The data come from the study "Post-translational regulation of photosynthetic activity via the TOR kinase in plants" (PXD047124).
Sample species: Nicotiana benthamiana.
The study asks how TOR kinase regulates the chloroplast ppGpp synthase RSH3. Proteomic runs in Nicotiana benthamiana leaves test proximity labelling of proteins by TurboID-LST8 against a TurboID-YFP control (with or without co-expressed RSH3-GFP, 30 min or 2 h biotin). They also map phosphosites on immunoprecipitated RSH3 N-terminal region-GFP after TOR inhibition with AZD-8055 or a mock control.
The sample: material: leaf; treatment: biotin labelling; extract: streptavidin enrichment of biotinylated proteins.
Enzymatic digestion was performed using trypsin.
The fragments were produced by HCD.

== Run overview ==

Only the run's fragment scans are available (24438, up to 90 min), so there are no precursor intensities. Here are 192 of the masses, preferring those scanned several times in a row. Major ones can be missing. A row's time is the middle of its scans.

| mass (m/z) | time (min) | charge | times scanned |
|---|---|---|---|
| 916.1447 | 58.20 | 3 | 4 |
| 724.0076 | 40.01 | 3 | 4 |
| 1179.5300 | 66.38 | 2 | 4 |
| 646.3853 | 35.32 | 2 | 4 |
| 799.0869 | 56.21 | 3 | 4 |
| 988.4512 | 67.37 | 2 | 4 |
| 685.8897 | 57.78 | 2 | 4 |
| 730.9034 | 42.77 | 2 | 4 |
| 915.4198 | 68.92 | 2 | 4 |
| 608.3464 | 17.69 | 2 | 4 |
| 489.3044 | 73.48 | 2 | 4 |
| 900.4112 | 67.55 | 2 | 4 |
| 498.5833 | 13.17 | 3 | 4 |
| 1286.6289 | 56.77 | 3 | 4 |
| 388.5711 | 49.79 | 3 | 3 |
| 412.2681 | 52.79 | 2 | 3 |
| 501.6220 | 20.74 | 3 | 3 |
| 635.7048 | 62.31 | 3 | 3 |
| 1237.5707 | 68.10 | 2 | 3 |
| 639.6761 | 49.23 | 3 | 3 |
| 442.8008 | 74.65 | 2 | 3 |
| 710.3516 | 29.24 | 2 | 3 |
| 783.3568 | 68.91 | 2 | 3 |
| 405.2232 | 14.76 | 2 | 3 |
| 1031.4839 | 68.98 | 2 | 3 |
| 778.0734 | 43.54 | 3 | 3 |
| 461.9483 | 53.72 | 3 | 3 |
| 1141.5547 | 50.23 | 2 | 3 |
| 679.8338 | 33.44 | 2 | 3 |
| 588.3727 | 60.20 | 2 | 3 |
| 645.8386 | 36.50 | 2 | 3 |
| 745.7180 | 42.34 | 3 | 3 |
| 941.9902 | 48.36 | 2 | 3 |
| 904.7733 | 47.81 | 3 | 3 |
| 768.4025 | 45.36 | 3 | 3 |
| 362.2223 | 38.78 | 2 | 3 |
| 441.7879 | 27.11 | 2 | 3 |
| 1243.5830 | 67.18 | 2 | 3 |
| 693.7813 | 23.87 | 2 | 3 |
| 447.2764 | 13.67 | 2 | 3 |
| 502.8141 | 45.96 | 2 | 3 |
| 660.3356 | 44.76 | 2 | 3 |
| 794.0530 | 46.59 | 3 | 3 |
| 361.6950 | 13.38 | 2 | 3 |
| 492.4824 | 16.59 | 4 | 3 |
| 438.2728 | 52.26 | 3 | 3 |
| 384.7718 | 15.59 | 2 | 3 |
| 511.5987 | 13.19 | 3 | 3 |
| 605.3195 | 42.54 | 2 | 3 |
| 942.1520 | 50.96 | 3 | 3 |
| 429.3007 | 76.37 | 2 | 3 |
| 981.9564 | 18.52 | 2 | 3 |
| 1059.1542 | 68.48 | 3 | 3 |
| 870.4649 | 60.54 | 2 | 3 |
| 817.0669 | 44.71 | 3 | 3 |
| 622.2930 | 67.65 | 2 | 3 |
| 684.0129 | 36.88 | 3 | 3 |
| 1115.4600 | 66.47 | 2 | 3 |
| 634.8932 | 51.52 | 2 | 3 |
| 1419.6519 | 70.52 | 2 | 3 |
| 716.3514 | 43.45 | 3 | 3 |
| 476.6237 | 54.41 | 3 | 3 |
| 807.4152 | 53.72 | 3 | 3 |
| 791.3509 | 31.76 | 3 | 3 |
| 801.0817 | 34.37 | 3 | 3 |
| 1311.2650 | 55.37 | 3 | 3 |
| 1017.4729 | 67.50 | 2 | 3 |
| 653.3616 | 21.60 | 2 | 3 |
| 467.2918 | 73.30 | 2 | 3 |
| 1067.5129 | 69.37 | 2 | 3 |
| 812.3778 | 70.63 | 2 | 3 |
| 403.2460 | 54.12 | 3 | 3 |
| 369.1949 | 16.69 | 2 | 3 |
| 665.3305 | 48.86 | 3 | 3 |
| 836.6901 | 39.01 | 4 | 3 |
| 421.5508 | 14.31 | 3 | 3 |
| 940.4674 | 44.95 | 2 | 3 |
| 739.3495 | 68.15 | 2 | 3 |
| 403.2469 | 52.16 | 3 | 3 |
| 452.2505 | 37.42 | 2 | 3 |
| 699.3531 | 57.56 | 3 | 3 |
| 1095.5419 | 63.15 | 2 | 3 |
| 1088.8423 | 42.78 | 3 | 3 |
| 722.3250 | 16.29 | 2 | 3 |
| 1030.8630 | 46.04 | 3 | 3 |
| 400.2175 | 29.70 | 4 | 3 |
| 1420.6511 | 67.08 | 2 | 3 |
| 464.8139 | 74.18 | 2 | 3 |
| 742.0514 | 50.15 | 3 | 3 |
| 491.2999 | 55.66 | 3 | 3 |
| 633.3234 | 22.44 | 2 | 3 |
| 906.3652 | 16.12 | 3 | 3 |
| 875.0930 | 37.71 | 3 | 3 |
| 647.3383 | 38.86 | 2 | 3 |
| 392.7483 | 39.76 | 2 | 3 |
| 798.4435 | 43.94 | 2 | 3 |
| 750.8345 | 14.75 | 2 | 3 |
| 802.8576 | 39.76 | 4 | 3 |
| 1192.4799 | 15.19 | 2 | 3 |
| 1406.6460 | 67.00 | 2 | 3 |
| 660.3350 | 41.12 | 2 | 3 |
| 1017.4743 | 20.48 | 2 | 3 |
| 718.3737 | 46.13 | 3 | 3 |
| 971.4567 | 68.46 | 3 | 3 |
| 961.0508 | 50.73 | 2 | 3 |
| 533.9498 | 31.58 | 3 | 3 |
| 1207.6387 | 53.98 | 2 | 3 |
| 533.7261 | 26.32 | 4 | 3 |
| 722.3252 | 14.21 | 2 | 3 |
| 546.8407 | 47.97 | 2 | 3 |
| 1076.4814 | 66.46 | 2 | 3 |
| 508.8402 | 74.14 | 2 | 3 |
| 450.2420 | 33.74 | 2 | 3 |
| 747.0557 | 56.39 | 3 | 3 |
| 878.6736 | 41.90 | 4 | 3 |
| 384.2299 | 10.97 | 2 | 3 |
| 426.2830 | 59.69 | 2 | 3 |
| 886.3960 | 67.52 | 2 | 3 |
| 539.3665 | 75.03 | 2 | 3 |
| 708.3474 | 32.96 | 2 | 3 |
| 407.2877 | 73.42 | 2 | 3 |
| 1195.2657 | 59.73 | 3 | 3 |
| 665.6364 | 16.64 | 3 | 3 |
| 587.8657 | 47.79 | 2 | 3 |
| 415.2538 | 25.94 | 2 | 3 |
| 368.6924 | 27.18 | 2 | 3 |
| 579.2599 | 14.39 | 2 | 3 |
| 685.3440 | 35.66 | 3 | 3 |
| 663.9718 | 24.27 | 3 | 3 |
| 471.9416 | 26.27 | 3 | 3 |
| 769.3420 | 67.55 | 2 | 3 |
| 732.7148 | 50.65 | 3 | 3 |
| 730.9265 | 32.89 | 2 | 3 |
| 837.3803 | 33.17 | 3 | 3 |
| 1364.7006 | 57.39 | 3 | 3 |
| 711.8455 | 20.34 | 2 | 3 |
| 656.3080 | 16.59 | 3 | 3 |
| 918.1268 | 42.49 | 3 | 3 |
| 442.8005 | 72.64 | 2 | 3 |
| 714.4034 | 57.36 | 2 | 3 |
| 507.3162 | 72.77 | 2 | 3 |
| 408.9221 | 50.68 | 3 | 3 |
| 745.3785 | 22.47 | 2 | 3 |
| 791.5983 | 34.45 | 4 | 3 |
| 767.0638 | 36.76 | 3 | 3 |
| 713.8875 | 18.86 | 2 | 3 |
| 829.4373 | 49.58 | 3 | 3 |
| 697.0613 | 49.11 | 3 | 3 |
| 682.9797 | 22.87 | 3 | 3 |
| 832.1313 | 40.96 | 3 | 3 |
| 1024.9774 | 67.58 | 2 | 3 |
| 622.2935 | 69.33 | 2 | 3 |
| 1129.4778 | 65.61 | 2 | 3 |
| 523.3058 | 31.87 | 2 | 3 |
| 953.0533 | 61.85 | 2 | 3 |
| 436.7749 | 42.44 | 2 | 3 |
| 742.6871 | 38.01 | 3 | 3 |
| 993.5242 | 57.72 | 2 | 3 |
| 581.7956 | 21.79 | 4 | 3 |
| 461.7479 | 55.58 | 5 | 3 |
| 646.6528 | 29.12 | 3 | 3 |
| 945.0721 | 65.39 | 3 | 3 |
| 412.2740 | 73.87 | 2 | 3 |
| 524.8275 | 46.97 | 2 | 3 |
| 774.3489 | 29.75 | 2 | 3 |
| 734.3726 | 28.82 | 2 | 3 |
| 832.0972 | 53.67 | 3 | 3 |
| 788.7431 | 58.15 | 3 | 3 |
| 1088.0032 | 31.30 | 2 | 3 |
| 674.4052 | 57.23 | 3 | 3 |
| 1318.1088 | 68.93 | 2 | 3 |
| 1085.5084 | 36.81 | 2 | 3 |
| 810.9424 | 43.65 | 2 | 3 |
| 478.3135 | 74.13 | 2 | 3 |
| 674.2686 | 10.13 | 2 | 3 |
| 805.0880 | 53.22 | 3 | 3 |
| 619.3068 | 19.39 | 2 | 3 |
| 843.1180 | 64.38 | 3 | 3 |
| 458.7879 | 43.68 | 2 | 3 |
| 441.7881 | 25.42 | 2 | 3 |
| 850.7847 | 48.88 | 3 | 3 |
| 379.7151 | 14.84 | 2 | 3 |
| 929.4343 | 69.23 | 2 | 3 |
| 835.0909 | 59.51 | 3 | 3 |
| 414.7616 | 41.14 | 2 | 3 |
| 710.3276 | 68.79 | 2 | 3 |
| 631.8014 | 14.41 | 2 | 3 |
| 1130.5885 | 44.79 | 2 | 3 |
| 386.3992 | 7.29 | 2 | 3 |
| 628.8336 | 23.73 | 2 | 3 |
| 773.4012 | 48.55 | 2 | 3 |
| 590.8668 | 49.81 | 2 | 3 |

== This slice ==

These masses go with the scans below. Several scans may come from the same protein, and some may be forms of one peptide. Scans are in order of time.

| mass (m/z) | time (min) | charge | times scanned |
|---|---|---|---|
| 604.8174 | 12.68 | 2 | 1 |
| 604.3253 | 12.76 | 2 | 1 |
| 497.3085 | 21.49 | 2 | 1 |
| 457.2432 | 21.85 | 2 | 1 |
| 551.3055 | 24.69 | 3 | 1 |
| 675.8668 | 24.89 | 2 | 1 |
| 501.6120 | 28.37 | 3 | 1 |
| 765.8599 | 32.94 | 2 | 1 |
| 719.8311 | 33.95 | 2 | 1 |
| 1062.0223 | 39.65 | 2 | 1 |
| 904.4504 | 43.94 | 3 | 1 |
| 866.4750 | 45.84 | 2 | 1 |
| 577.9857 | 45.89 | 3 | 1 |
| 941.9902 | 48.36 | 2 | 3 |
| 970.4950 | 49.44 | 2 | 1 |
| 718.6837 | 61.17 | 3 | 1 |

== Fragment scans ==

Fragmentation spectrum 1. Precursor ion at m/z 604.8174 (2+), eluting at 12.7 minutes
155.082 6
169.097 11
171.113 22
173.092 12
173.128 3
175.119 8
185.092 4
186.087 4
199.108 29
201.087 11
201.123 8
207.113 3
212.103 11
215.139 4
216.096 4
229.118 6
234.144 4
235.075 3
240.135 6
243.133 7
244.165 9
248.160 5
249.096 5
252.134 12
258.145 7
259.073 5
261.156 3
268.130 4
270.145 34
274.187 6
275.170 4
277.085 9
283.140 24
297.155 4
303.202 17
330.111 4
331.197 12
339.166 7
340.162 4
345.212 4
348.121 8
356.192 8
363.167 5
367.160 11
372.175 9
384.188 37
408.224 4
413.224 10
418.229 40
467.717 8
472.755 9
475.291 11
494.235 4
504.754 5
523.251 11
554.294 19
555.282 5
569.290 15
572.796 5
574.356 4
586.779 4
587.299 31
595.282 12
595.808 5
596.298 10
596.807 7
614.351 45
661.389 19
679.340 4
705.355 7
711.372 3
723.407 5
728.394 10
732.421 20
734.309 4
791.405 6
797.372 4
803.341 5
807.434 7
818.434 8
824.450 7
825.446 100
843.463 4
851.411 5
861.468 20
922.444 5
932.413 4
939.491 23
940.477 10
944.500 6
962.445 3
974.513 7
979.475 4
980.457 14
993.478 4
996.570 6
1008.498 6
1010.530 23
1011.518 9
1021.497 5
Rank 1: TPANPNPVN(deam)GVK (confidence 99%)
Source protein: Probable carboxylesterase 18 (LOC104228992, A0A1U7WIU2, Nicotiana sylvestris)
Labelled peaks:
y3 303.20
y4 418.23
y6 614.35
y7 728.39
y8 825.45
y8 2+ 413.22
y9 939.49
y10 1010.53
y11 2+ 554.29
b2 199.11
b3 270.15
b4 384.19
b6 595.28
b8 791.41
y7-NH3 711.37
b3-H2O 252.13
b4-NH3 367.16
a2 171.11
a4 356.19
p-H2O 2+ 595.81
p-NH3 2+ 596.30
int. PA 169.10
int. AN 186.09
int. NP 212.10
int. PAN 283.14
int. PNPV 408.22
int. PANPN 494.24
int. PNPVN(deam) 523.25

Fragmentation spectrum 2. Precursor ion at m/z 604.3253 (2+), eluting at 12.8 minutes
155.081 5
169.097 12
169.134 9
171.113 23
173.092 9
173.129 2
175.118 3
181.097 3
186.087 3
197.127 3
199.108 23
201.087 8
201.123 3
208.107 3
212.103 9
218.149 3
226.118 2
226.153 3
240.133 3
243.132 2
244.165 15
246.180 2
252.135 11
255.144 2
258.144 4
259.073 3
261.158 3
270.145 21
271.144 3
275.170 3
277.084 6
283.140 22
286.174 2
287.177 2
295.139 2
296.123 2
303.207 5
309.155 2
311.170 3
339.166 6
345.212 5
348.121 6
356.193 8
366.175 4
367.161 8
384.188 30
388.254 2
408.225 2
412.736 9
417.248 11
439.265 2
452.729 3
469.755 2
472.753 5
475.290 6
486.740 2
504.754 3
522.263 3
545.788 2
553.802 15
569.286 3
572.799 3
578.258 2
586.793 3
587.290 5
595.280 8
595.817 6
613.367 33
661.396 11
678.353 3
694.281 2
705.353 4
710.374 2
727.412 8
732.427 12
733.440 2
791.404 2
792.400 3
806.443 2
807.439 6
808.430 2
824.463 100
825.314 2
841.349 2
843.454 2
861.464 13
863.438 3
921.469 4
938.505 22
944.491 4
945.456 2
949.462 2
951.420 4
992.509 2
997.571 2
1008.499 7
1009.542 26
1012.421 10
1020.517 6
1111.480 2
Against scan 1, this peptide measures about 0.98 Da lighter. Recurring here: that scan's b2, b3, b4, b6, b8 and y3. Moved by the same mass, divided by the ion's charge: that scan's y4 to 417.25, y6 to 613.37, y7 to 727.41, y8 to 824.46, y8 2+ to 412.74.
Rank 1: TPANPNPVNGVK (confidence 99%)
Source protein: Probable carboxylesterase 18 (LOC104228992, A0A1U7WIU2, Nicotiana sylvestris)
Labelled peaks:
y2 246.18
y3 303.21
y4 417.25
y6 613.37
y7 727.41
y8 824.46
y8 2+ 412.74
y9 938.51
y9 2+ 469.76
y10 1009.54
y11 2+ 553.80
b2 199.11
b3 270.15
b4 384.19
b6 595.28
b8 791.40
y3-NH3 286.17
y8-NH3 807.44
y10-NH3 992.51
b2-H2O 181.10
b3-H2O 252.14
b4-H2O 366.18
b4-NH3 367.16
b6-NH3 578.26
a2 171.11
a4 356.19
p-NH3 2+ 595.82
int. PA 169.10
int. PV-CO 169.13
int. AN 186.09
int. PV 197.13
int. NP 212.10
int. PAN 283.14
int. PNP 309.16
int. NPV 311.17
int. PNPV 408.23

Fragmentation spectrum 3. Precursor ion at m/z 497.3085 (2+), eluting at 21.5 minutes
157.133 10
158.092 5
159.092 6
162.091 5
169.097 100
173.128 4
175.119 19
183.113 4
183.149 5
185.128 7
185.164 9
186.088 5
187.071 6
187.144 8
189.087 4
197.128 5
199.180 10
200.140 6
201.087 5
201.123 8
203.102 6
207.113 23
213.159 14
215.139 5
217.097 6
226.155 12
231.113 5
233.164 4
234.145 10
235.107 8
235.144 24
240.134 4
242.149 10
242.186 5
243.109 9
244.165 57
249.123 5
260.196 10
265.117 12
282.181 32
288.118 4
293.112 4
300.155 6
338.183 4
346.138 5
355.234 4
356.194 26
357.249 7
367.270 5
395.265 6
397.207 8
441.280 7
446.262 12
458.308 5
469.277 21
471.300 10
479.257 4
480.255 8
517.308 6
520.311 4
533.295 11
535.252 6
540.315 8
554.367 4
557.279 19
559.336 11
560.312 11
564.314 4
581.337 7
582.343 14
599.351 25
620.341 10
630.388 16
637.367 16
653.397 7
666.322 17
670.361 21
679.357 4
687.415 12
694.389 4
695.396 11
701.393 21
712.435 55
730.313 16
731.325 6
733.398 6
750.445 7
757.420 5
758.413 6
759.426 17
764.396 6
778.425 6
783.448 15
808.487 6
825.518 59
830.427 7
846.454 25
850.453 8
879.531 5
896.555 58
Rank 1: PAIIQNLPK (confidence 99%)
Source protein: Receptor-like protein kinase FERONIA (LOC104237967, A0A1U7XUC7, Nicotiana sylvestris)
Labelled peaks:
y2 244.17
y3 357.25
y5 599.35
y6 712.44
y7 825.52
y8 896.56
b2 169.10
b3 282.18
b4 395.27
b6 637.37
b7 750.45
y2-H2O 226.16
y7-NH3 808.49
y8-NH3 879.53
b6-NH3 620.34
a4 367.27
int. IIQ 355.23
int. IQN 356.19
int. IIQN 469.28

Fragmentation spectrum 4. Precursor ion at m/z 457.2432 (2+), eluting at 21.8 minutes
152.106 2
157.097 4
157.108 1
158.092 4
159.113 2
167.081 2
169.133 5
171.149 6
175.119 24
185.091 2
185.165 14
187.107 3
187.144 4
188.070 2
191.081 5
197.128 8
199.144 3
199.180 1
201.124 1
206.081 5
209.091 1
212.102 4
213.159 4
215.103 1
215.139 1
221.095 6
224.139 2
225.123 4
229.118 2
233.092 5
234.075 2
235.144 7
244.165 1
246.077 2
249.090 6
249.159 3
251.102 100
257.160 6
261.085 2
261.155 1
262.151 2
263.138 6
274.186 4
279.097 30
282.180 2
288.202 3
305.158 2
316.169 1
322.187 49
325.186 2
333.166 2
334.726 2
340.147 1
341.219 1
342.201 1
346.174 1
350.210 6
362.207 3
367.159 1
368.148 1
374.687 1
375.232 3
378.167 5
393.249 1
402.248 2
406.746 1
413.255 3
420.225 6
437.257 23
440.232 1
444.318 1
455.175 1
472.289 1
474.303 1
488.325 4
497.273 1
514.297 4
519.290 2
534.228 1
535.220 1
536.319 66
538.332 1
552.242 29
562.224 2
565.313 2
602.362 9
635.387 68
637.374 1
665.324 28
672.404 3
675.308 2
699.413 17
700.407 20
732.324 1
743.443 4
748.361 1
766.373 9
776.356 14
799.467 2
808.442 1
Rank 1: DYVVYVR (confidence 75%); YDVVYVR (confidence 20%)
The fragments do not clearly separate these candidates.
Source protein: Receptor-like protein kinase FERONIA (LOC104237967, A0A1U7XUC7, Nicotiana sylvestris), if the peptide is right
Labelled peaks for the leading candidate:
y1 175.12
y2 274.19
y4 536.32
y5 635.39
b2 279.10
b3 378.17
y1-H2O 157.11
y1-NH3 158.09
y2-NH3 257.16
y3-NH3 420.23
y4-NH3 519.29
b2-H2O 261.09
a2 251.10
int. VV-CO 171.15
int. VV 199.14
int. YV-CO 235.14
int. YV 263.14
int. YVV 362.21

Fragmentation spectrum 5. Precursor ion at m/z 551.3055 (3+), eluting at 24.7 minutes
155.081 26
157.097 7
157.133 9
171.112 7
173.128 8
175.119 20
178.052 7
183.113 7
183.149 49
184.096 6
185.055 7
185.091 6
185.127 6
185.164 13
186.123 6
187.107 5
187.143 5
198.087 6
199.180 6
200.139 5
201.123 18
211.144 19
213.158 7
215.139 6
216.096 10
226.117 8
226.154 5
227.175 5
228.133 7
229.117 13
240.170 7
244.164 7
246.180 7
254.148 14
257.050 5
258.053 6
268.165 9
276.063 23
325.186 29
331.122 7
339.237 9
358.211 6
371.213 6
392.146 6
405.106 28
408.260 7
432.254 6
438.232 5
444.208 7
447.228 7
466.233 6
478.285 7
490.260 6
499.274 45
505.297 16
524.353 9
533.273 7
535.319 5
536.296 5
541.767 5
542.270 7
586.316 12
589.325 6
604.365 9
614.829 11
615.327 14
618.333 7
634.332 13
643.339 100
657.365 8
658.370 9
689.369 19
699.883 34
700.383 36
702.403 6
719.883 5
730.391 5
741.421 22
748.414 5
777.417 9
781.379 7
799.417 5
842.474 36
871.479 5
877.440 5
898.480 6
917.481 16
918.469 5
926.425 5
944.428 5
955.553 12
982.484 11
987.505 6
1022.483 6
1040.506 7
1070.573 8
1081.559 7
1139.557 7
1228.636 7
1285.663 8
Rank 1: VGPLGGTDITHVSTAVK (confidence 99%)
Source protein: Receptor-like protein kinase FERONIA (LOC104237967, A0A1U7XUC7, Nicotiana sylvestris)
Labelled peaks:
y2 246.18
y5 505.30
y6 604.37
y7 741.42
y7 2+ 371.21
y8 842.47
y9 955.55
y9 2+ 478.29
y10 1070.57
y11 2+ 586.32
y12 1228.64
y12 2+ 614.83
y13 1285.66
y13 2+ 643.34
y14 2+ 699.88
y15 2+ 748.41
y15 3+ 499.27
b2 157.10
b3 254.15
y4-NH3 2+ 201.12
y13-H2O 2+ 634.33
a3 226.15
int. GGT-H2O 198.09
int. GGT 216.10
int. LGG 228.13
int. GPL 268.17
int. GPLG 325.19
int. GGTD 331.12
y12 2+ iso1 615.33
y14 2+ iso1 700.38

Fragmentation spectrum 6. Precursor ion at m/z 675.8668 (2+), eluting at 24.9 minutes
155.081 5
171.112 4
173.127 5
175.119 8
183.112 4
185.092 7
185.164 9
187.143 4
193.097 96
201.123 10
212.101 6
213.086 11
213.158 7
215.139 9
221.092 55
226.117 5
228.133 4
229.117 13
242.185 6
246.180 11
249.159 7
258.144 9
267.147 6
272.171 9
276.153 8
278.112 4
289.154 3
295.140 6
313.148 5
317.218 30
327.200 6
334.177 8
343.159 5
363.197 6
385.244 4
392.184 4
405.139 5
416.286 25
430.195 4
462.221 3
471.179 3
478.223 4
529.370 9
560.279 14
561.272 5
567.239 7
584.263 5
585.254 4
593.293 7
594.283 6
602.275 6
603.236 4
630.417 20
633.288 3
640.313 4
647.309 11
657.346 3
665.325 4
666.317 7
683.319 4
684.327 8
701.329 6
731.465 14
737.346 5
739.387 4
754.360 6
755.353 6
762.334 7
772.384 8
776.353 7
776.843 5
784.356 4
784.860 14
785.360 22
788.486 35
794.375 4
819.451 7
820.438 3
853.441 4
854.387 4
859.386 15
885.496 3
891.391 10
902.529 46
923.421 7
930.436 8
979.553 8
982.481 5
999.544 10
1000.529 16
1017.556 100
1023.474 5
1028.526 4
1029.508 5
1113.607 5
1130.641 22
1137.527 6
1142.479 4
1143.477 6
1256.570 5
Rank 1: GYLDNGTTIVAVK (confidence 99%)
Source protein: a variant or close relative of Receptor-like protein kinase FERONIA (LOC104237967, A0A1U7XUC7, Nicotiana sylvestris)
Labelled peaks:
y2 246.18
y3 317.22
y4 416.29
y5 529.37
y6 630.42
y7 731.47
y8 788.49
y9 902.53
y10 1017.56
y11 1130.64
b2 221.09
b3 334.18
y9-NH3 885.50
y10-H2O 999.54
y10-NH3 1000.53
y11-NH3 1113.61
b6-NH3 603.24
a2 193.10
int. VA 171.11
int. IV-CO 185.16
int. TI-CO 187.14
int. LD-CO 201.12
int. IV 213.16
int. TI 215.14
int. LD 229.12
int. LDN 343.16
int. TIVA 385.24
int. YLD 392.18

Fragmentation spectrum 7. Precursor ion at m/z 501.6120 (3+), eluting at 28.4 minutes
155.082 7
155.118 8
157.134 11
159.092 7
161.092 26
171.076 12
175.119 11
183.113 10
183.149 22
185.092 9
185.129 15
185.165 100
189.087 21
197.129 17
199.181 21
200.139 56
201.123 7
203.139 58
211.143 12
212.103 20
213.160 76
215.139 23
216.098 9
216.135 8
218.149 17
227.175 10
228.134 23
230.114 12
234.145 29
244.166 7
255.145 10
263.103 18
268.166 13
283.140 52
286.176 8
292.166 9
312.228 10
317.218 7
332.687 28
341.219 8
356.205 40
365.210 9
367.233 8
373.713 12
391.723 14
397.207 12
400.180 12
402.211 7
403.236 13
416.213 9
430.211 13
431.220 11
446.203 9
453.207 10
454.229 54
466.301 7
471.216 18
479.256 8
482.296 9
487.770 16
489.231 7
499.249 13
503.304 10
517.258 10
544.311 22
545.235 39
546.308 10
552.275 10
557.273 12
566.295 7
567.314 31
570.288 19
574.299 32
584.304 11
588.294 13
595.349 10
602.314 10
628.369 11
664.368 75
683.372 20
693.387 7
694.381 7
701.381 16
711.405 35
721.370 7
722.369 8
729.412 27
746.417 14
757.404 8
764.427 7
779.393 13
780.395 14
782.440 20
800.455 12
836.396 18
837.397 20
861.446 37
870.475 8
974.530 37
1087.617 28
Rank 1: STNILLDDKWVAK (confidence 99%)
Source protein: Receptor-like protein kinase FERONIA (LOC104237967, A0A1U7XUC7, Nicotiana sylvestris)
Labelled peaks:
y2 218.15
y3 317.22
y6 746.42
y6 2+ 373.71
y7 861.45
y8 974.53
y8 2+ 487.77
y9 1087.62
y9 2+ 544.31
b2 189.09
b4 416.21
b7 757.40
y2-H2O 200.14
y2-NH3 201.12
y8-NH3 2+ 479.26
b2-H2O 171.08
a2 161.09
a7 729.41
W immonium 159.09
Another precursor seems to contribute: KYPGGAFDPLGYSK [z=3] - y2 234.15, b2 292.17, y3 397.21, y4 454.23, y5 567.31, b6 574.30, y6 664.37, b7 721.37, y7 779.39, b8 836.40

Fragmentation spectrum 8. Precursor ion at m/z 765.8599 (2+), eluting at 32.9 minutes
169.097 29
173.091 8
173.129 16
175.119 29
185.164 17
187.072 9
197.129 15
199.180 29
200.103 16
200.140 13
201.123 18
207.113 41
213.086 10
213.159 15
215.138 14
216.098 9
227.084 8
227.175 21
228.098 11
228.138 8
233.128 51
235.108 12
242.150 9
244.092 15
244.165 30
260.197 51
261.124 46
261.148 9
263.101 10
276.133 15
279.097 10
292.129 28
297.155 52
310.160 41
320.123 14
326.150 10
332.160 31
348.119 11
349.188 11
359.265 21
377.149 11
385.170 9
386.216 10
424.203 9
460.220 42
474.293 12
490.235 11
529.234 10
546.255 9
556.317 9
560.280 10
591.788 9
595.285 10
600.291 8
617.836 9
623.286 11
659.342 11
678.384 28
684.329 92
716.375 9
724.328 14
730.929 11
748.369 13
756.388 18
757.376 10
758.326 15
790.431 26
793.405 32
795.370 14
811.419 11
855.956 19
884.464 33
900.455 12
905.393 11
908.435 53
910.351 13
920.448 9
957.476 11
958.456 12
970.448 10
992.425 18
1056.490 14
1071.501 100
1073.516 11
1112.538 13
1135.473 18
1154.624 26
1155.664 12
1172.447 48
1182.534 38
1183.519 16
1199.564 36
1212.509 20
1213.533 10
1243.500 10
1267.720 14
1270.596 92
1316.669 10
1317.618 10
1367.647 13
Rank 1: YPAQYDDGFDVLK (confidence 99%)
Source protein: Probable carboxylesterase 18 (LOC104228992, A0A1U7WIU2, Nicotiana sylvestris)
Labelled peaks:
y2 260.20
y3 359.27
y4 474.29
y6 678.38
y7 793.41
y8 908.44
y9 1071.50
y10 1199.56
y10 2+ 600.29
y11 1270.60
y12 1367.65
y12 2+ 684.33
b2 261.12
b3 332.16
b4 460.22
b5 623.29
b8 910.35
b10 1172.45
y10-NH3 1182.53
a2 233.13
a5 595.29
int. PA 169.10
int. VL-CO 185.16
int. AQ 200.10
int. VL 213.16
int. FD-CO 235.11
int. FD 263.10
int. YD 279.10
int. QY 292.13
int. PAQ 297.16
int. DGF 320.12

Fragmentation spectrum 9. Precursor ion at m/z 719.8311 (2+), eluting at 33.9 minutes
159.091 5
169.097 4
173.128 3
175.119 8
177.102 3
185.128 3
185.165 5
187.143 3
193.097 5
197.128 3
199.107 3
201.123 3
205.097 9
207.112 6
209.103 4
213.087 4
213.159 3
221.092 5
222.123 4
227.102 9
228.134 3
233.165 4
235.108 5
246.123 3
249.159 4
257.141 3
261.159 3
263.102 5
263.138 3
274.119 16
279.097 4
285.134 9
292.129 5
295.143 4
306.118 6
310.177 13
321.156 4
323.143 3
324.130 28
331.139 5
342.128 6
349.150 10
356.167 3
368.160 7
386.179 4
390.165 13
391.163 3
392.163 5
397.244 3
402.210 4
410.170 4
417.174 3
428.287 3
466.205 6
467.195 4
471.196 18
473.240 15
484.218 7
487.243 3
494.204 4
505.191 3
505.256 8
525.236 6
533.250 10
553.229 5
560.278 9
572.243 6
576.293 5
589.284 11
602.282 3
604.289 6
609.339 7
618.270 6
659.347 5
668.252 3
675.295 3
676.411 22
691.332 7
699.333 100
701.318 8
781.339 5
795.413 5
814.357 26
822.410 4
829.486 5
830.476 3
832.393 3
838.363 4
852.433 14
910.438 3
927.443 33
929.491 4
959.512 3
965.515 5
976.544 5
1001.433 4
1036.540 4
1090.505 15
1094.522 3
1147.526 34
Rank 1: GSFGYLDPEYYK (confidence 99%)
Source protein: Receptor-like protein kinase FERONIA (LOC104237967, A0A1U7XUC7, Nicotiana sylvestris)
Labelled peaks:
y2 310.18
y3 473.24
y4 602.28
y5 699.33
y6 814.36
y7 927.44
y8 1090.51
y9 1147.53
b3 292.13
b4 349.15
b3-H2O 274.12
b4-H2O 331.14
b5-H2O 494.20
a4 321.16
int. DPE 342.13
int. FGY 368.16
int. PEY 390.17
int. DPEY 505.19
int. PEYY 553.23

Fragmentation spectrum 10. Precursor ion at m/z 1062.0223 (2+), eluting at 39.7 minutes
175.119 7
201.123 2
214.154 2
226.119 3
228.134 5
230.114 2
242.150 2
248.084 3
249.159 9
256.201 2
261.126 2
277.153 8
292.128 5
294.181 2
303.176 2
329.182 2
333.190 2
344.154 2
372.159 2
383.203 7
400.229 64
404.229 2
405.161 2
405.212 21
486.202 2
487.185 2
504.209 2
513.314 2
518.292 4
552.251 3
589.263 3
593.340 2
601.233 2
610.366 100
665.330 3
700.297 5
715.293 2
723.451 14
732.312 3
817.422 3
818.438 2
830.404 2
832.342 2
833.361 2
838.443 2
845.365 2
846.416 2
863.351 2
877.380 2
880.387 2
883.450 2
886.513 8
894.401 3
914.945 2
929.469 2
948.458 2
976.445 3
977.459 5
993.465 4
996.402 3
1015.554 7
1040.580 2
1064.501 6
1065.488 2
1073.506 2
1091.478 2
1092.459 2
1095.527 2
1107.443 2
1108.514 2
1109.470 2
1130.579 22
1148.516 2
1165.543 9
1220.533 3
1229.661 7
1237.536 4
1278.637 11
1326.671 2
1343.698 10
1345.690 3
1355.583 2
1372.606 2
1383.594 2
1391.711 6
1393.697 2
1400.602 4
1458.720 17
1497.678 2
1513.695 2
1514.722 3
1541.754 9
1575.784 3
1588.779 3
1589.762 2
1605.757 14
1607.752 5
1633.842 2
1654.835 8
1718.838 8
Rank 1: IYQLM(ox)DNVDEYIPIPQR (confidence 90%)
Source protein: Elongation factor TuB, chloroplastic (TUFB, Q43364, Nicotiana sylvestris)
Labelled peaks:
y1 175.12
y2 303.18
y3 400.23
y4 513.31
y5 610.37
y6 723.45
y7 886.51
y8 1015.55
y9 1130.58
y10 1229.66
y11 1343.70
y12 1458.72
y13 1605.76
y14 1718.84
b2 277.15
b3 405.21
b4 518.29
b5 665.33
b7 894.40
b8 993.47
b10 1237.54
b11 1400.60
b12 1513.70
y3-NH3 383.20
y5-NH3 593.34
y11-NH3 1326.67
y13-CH4SO 1541.75
y14-CH4SO 1654.84
y15-H2O 2+ 914.95
b7-CH4SO 830.40
b7-NH3 877.38
b8-CH4SO 929.47
b8-NH3 976.45
b9-NH3 1091.48
a2 249.16
a11 1372.61
int. QL-CO 214.15
int. PQ 226.12
int. QL 242.15
int. LM(ox) 261.13
int. YQ 292.13
int. QLM(ox)D 504.21
int. YQLM(ox) 552.25

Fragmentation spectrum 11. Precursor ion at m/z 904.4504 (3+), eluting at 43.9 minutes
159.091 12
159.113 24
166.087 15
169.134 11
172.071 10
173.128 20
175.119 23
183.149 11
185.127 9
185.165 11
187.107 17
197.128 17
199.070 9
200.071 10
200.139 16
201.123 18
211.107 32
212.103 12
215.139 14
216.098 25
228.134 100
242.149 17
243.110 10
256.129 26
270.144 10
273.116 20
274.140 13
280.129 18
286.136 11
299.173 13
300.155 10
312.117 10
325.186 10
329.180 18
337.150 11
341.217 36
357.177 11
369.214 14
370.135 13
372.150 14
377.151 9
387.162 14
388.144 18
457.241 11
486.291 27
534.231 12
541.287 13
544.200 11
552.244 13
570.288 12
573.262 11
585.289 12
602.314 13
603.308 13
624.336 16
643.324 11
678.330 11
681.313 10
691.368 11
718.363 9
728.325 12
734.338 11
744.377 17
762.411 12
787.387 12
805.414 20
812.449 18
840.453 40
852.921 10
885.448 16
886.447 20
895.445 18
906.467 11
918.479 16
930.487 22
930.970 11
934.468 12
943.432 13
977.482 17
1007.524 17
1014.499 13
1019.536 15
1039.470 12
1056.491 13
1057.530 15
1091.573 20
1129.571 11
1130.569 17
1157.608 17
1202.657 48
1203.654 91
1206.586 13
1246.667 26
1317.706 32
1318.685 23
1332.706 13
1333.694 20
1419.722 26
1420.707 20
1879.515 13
Rank 1: VQLAETYLKEAALGDANADAINTGNF via the M+2 peak (confidence 75%); VQLAETYLKEAALGDAN(deam)ADAINTGNF via the M+1 peak (confidence 15%)
Deamidation and a 13C precursor both add about 1 Da.
Source protein: Ribulose bisphosphate carboxylase/oxygenase activase 2, chloroplastic (RCA, Q40565, Nicotiana tabacum)
Labelled peaks for the leading candidate:
y1 166.09
y2 280.13
y3 337.15
y5 552.24
b2 228.13
b3 341.22
b7 805.41
b11 1246.67
b12 1317.71
y5-H2O 534.23
b2-NH3 211.11
b6-H2O 624.34
b7-H2O 787.39
b10-H2O 1157.61
b17-H2O 2+ 885.45
b20-NH3 2+ 1014.50
a2 200.14
int. ALG 242.15
int. AIN 299.17
int. DAI 300.16
int. KEA 329.18
int. ALGD 357.18
int. DANA 372.15
int. NTGN 387.16

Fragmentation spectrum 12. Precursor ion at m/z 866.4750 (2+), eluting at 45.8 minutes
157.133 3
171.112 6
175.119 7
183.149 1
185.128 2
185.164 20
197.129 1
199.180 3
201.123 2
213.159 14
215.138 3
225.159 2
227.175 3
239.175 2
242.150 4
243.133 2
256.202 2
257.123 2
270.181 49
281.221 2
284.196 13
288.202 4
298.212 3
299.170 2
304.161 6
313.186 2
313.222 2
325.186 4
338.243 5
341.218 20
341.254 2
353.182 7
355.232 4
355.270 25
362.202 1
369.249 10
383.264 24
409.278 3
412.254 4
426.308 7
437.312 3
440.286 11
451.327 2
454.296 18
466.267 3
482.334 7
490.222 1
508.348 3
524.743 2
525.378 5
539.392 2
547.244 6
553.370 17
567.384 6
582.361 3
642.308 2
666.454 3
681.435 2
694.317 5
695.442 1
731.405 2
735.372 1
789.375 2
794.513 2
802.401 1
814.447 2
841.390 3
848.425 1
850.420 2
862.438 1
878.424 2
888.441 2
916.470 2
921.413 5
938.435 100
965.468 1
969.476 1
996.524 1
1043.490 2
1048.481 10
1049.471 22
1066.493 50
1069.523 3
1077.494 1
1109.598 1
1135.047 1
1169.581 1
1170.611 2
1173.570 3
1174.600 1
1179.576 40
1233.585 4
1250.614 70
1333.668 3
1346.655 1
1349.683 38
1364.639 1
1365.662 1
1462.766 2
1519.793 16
Rank 1: VIGLVAIQPFFGGEER (confidence 99%)
Source protein: Probable carboxylesterase 18 (LOC104228992, A0A1U7WIU2, Nicotiana sylvestris)
Labelled peaks:
y1 175.12
y2 304.16
y4 490.22
y5 547.24
y6 694.32
y7 841.39
y8 938.44
y9 1066.49
y10 1179.58
y11 1250.61
y12 1349.68
y13 1462.77
y14 1519.79
b2 213.16
b3 270.18
b4 383.26
b5 482.33
b6 553.37
b7 666.45
b8 794.51
y8-NH3 921.41
y9-H2O 1048.48
y9-NH3 1049.47
y9-H2O 2+ 524.74
y11-NH3 1233.59
a2 185.16
a4 355.27
a6 525.38
int. AI-CO 157.13
int. IG 171.11
int. AI 185.13
int. IQ 242.15
int. IGL 284.20
int. AIQ 313.19
int. GLVA 341.22
int. VAIQ 412.25

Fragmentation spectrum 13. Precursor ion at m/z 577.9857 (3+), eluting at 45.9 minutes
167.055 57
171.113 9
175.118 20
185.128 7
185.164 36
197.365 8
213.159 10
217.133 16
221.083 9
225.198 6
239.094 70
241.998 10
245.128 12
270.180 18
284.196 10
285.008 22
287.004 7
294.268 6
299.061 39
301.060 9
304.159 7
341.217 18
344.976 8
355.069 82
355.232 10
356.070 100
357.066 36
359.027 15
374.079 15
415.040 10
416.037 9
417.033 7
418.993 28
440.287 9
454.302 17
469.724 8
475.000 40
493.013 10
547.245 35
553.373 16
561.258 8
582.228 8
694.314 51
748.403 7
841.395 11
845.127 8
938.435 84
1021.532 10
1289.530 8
The same neutral mass as scan 12, in a different charge state and at about the same time. Shared peaks include that scan's b2, b3, b6, y1, y2, y5, y6 and y8.
Rank 1: VIGLVAIQPFFGGEER (confidence 98%)
Source protein: Probable carboxylesterase 18 (LOC104228992, A0A1U7WIU2, Nicotiana sylvestris)
Labelled peaks:
y1 175.12
y2 304.16
y5 547.25
y6 694.31
y8 938.44
y8 2+ 469.72
b2 213.16
b3 270.18
b6 553.37
a2 185.16
int. IGL 284.20
int. GLVA 341.22

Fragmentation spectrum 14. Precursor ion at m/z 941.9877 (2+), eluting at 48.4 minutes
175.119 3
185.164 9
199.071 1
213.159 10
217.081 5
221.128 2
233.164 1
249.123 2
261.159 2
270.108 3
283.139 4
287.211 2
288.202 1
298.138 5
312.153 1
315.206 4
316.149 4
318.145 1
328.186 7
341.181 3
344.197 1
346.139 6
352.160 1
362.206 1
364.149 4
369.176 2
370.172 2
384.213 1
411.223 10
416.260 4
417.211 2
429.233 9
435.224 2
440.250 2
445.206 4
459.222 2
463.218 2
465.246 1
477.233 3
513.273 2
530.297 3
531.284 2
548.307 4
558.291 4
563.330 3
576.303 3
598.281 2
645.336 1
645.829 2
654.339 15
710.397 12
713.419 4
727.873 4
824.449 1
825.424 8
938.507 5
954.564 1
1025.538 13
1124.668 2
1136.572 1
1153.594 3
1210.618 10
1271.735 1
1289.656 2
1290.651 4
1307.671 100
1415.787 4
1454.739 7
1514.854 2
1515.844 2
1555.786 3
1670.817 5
Rank 1: IVDTFPGQSIDFFGALR (confidence 99%)
Source protein: Ribulose bisphosphate carboxylase/oxygenase activase 2, chloroplastic (RCA, Q40565, Nicotiana tabacum)
Labelled peaks:
y1 175.12
y2 288.20
y4 416.26
y5 563.33
y6 710.40
y7 825.42
y8 938.51
y9 1025.54
y9 2+ 513.27
y10 1153.59
y11 1210.62
y12 1307.67
y12 2+ 654.34
y13 1454.74
y13 2+ 727.87
y14 1555.79
y15 1670.82
b2 213.16
b3 328.19
b4 429.23
b5 576.30
y10-NH3 1136.57
y12-H2O 1289.66
y12-NH3 1290.65
y12-H2O 2+ 645.34
y12-NH3 2+ 645.83
b4-H2O 411.22
b5-H2O 558.29
a2 185.16
a5 548.31
int. DT-H2O 199.07
int. DT 217.08
int. TF-CO 221.13
int. TF 249.12
int. PGQ 283.14
int. VDT-H2O 298.14
int. VDT 316.15
int. DTF-H2O 346.14
int. DTF 364.15
int. PGQS 370.17
int. VDTF 463.22
int. PGQSID 598.28

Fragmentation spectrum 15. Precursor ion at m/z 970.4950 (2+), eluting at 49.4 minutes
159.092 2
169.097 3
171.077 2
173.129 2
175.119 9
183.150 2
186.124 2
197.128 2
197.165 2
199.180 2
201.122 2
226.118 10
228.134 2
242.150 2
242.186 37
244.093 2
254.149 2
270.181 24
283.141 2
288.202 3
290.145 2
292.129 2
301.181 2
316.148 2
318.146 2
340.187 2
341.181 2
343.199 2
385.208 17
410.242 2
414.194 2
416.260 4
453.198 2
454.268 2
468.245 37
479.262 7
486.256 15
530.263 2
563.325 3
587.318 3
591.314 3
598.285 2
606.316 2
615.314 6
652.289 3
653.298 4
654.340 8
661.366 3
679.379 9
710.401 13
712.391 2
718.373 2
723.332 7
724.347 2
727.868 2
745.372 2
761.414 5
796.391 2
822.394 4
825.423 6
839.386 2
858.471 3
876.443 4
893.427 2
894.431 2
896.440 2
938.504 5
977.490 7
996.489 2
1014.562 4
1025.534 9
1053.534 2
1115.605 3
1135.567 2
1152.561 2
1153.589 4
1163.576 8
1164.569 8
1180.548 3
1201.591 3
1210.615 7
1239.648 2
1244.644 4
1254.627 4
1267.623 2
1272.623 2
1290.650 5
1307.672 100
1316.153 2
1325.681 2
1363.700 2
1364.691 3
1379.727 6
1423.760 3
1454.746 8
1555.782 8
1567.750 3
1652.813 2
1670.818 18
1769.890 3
Compared with scan 14, this peptide measures about 57.01 Da heavier. The peaks in common include that scan's y10, y11, y12, y12 2+, y13, y13 2+, y14 and y15. Shifted by that mass: scan 14's b2 to 270.18, b3 to 385.21, b4 to 486.26.
Rank 1: (cam)-IVDTFPGQSIDFFGALR (confidence 90%)
Source protein: Ribulose bisphosphate carboxylase/oxygenase activase 2, chloroplastic (RCA, Q40565, Nicotiana tabacum)
Labelled peaks:
y1 175.12
y2 288.20
y4 416.26
y5 563.33
y6 710.40
y7 825.42
y8 938.50
y9 1025.53
y10 1153.59
y11 1210.62
y12 1307.67
y12 2+ 654.34
y13 1454.75
y13 2+ 727.87
y14 1555.78
y15 1670.82
y16 1769.89
b2 270.18
b3 385.21
b4 486.26
b15 1652.81
y10-H2O 1135.57
y12-NH3 1290.65
y16-H2O 2+ 876.44
b4-H2O 468.25
b5-H2O 615.31
a2 242.19
int. SI-CO 173.13
int. SI 201.12
int. GAL 242.15
int. PGQ 283.14
int. VDT 316.15
int. PGQSID 598.29

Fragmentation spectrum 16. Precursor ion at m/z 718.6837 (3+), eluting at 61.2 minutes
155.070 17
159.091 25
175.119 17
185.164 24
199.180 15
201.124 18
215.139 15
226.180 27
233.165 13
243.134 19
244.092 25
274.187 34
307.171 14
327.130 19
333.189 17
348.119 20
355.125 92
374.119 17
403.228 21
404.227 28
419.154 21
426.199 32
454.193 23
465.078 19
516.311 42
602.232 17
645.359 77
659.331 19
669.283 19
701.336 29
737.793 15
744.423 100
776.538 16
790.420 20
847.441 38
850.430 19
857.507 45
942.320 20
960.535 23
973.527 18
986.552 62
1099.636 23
Rank 1: (pyro)-QDQVDDEELLELVELEVR (confidence 99%)
Source protein: Elongation factor TuB, chloroplastic (TUFB, Q43364, Nicotiana sylvestris)
Labelled peaks:
y1 175.12
y2 274.19
y3 403.23
y4 516.31
y5 645.36
y6 744.42
y7 857.51
y8 986.55
y9 1099.64
b3 355.13
b4 454.19
b8 942.32
a3 327.13
a4 426.20
int. EL-CO 215.14
int. EL 243.13
int. DQ 244.09
int. DEE 374.12

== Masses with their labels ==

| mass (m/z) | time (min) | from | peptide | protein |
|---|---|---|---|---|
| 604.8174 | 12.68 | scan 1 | TPANPNPVN(deam)GVK | Probable carboxylesterase 18 (A0A1U7WIU2) |
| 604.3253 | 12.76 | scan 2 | TPANPNPVNGVK | Probable carboxylesterase 18 (A0A1U7WIU2) |
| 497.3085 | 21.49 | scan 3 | PAIIQNLPK | Receptor-like protein kinase FERONIA (A0A1U7XUC7) |
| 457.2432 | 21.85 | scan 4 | DYVVYVR (uncertain) | Receptor-like protein kinase FERONIA (A0A1U7XUC7), if the peptide is right |
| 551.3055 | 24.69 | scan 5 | VGPLGGTDITHVSTAVK | Receptor-like protein kinase FERONIA (A0A1U7XUC7) |
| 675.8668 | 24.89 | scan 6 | GYLDNGTTIVAVK | a variant or close relative of Receptor-like protein kinase FERONIA (A0A1U7XUC7) |
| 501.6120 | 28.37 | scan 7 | STNILLDDKWVAK | Receptor-like protein kinase FERONIA (A0A1U7XUC7) |
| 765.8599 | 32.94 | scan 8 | YPAQYDDGFDVLK | Probable carboxylesterase 18 (A0A1U7WIU2) |
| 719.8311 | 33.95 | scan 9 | GSFGYLDPEYYK | Receptor-like protein kinase FERONIA (A0A1U7XUC7) |
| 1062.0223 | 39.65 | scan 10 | IYQLM(ox)DNVDEYIPIPQR | TUFB |
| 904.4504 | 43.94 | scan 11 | VQLAETYLKEAALGDANADAINTGNF via the M+2 peak (uncertain) | RCA |
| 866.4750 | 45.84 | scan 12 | VIGLVAIQPFFGGEER | Probable carboxylesterase 18 (A0A1U7WIU2) |
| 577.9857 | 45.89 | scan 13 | VIGLVAIQPFFGGEER | Probable carboxylesterase 18 (A0A1U7WIU2) |
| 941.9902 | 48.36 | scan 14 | IVDTFPGQSIDFFGALR | RCA |
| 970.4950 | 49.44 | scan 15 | (cam)-IVDTFPGQSIDFFGALR | RCA |
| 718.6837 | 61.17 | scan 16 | (pyro)-QDQVDDEELLELVELEVR | TUFB |

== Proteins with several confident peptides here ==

- Scans 1, 2, 8, 12 and 13: 3 peptides of Probable carboxylesterase 18 (LOC104228992, A0A1U7WIU2, Nicotiana sylvestris). These scans cover residues 59-70, 149-161 and 212-227 of its 352 residues.
- Scans 3, 5, 6, 7 and 9: 5 peptides of Receptor-like protein kinase FERONIA (LOC104237967, A0A1U7XUC7, Nicotiana sylvestris) or of its close relatives. Scan 4 may belong here too.
- Scans 10 and 16: 2 peptides of Elongation factor TuB, chloroplastic (TUFB, Q43364, Nicotiana sylvestris). These scans cover residues 214-231 and 275-291 of its 485 residues.
- Scans 11, 14 and 15: 2 peptides of Ribulose bisphosphate carboxylase/oxygenase activase 2, chloroplastic (RCA, Q40565, Nicotiana tabacum). These scans cover residues 337-353 and 414-439 of its 439 residues.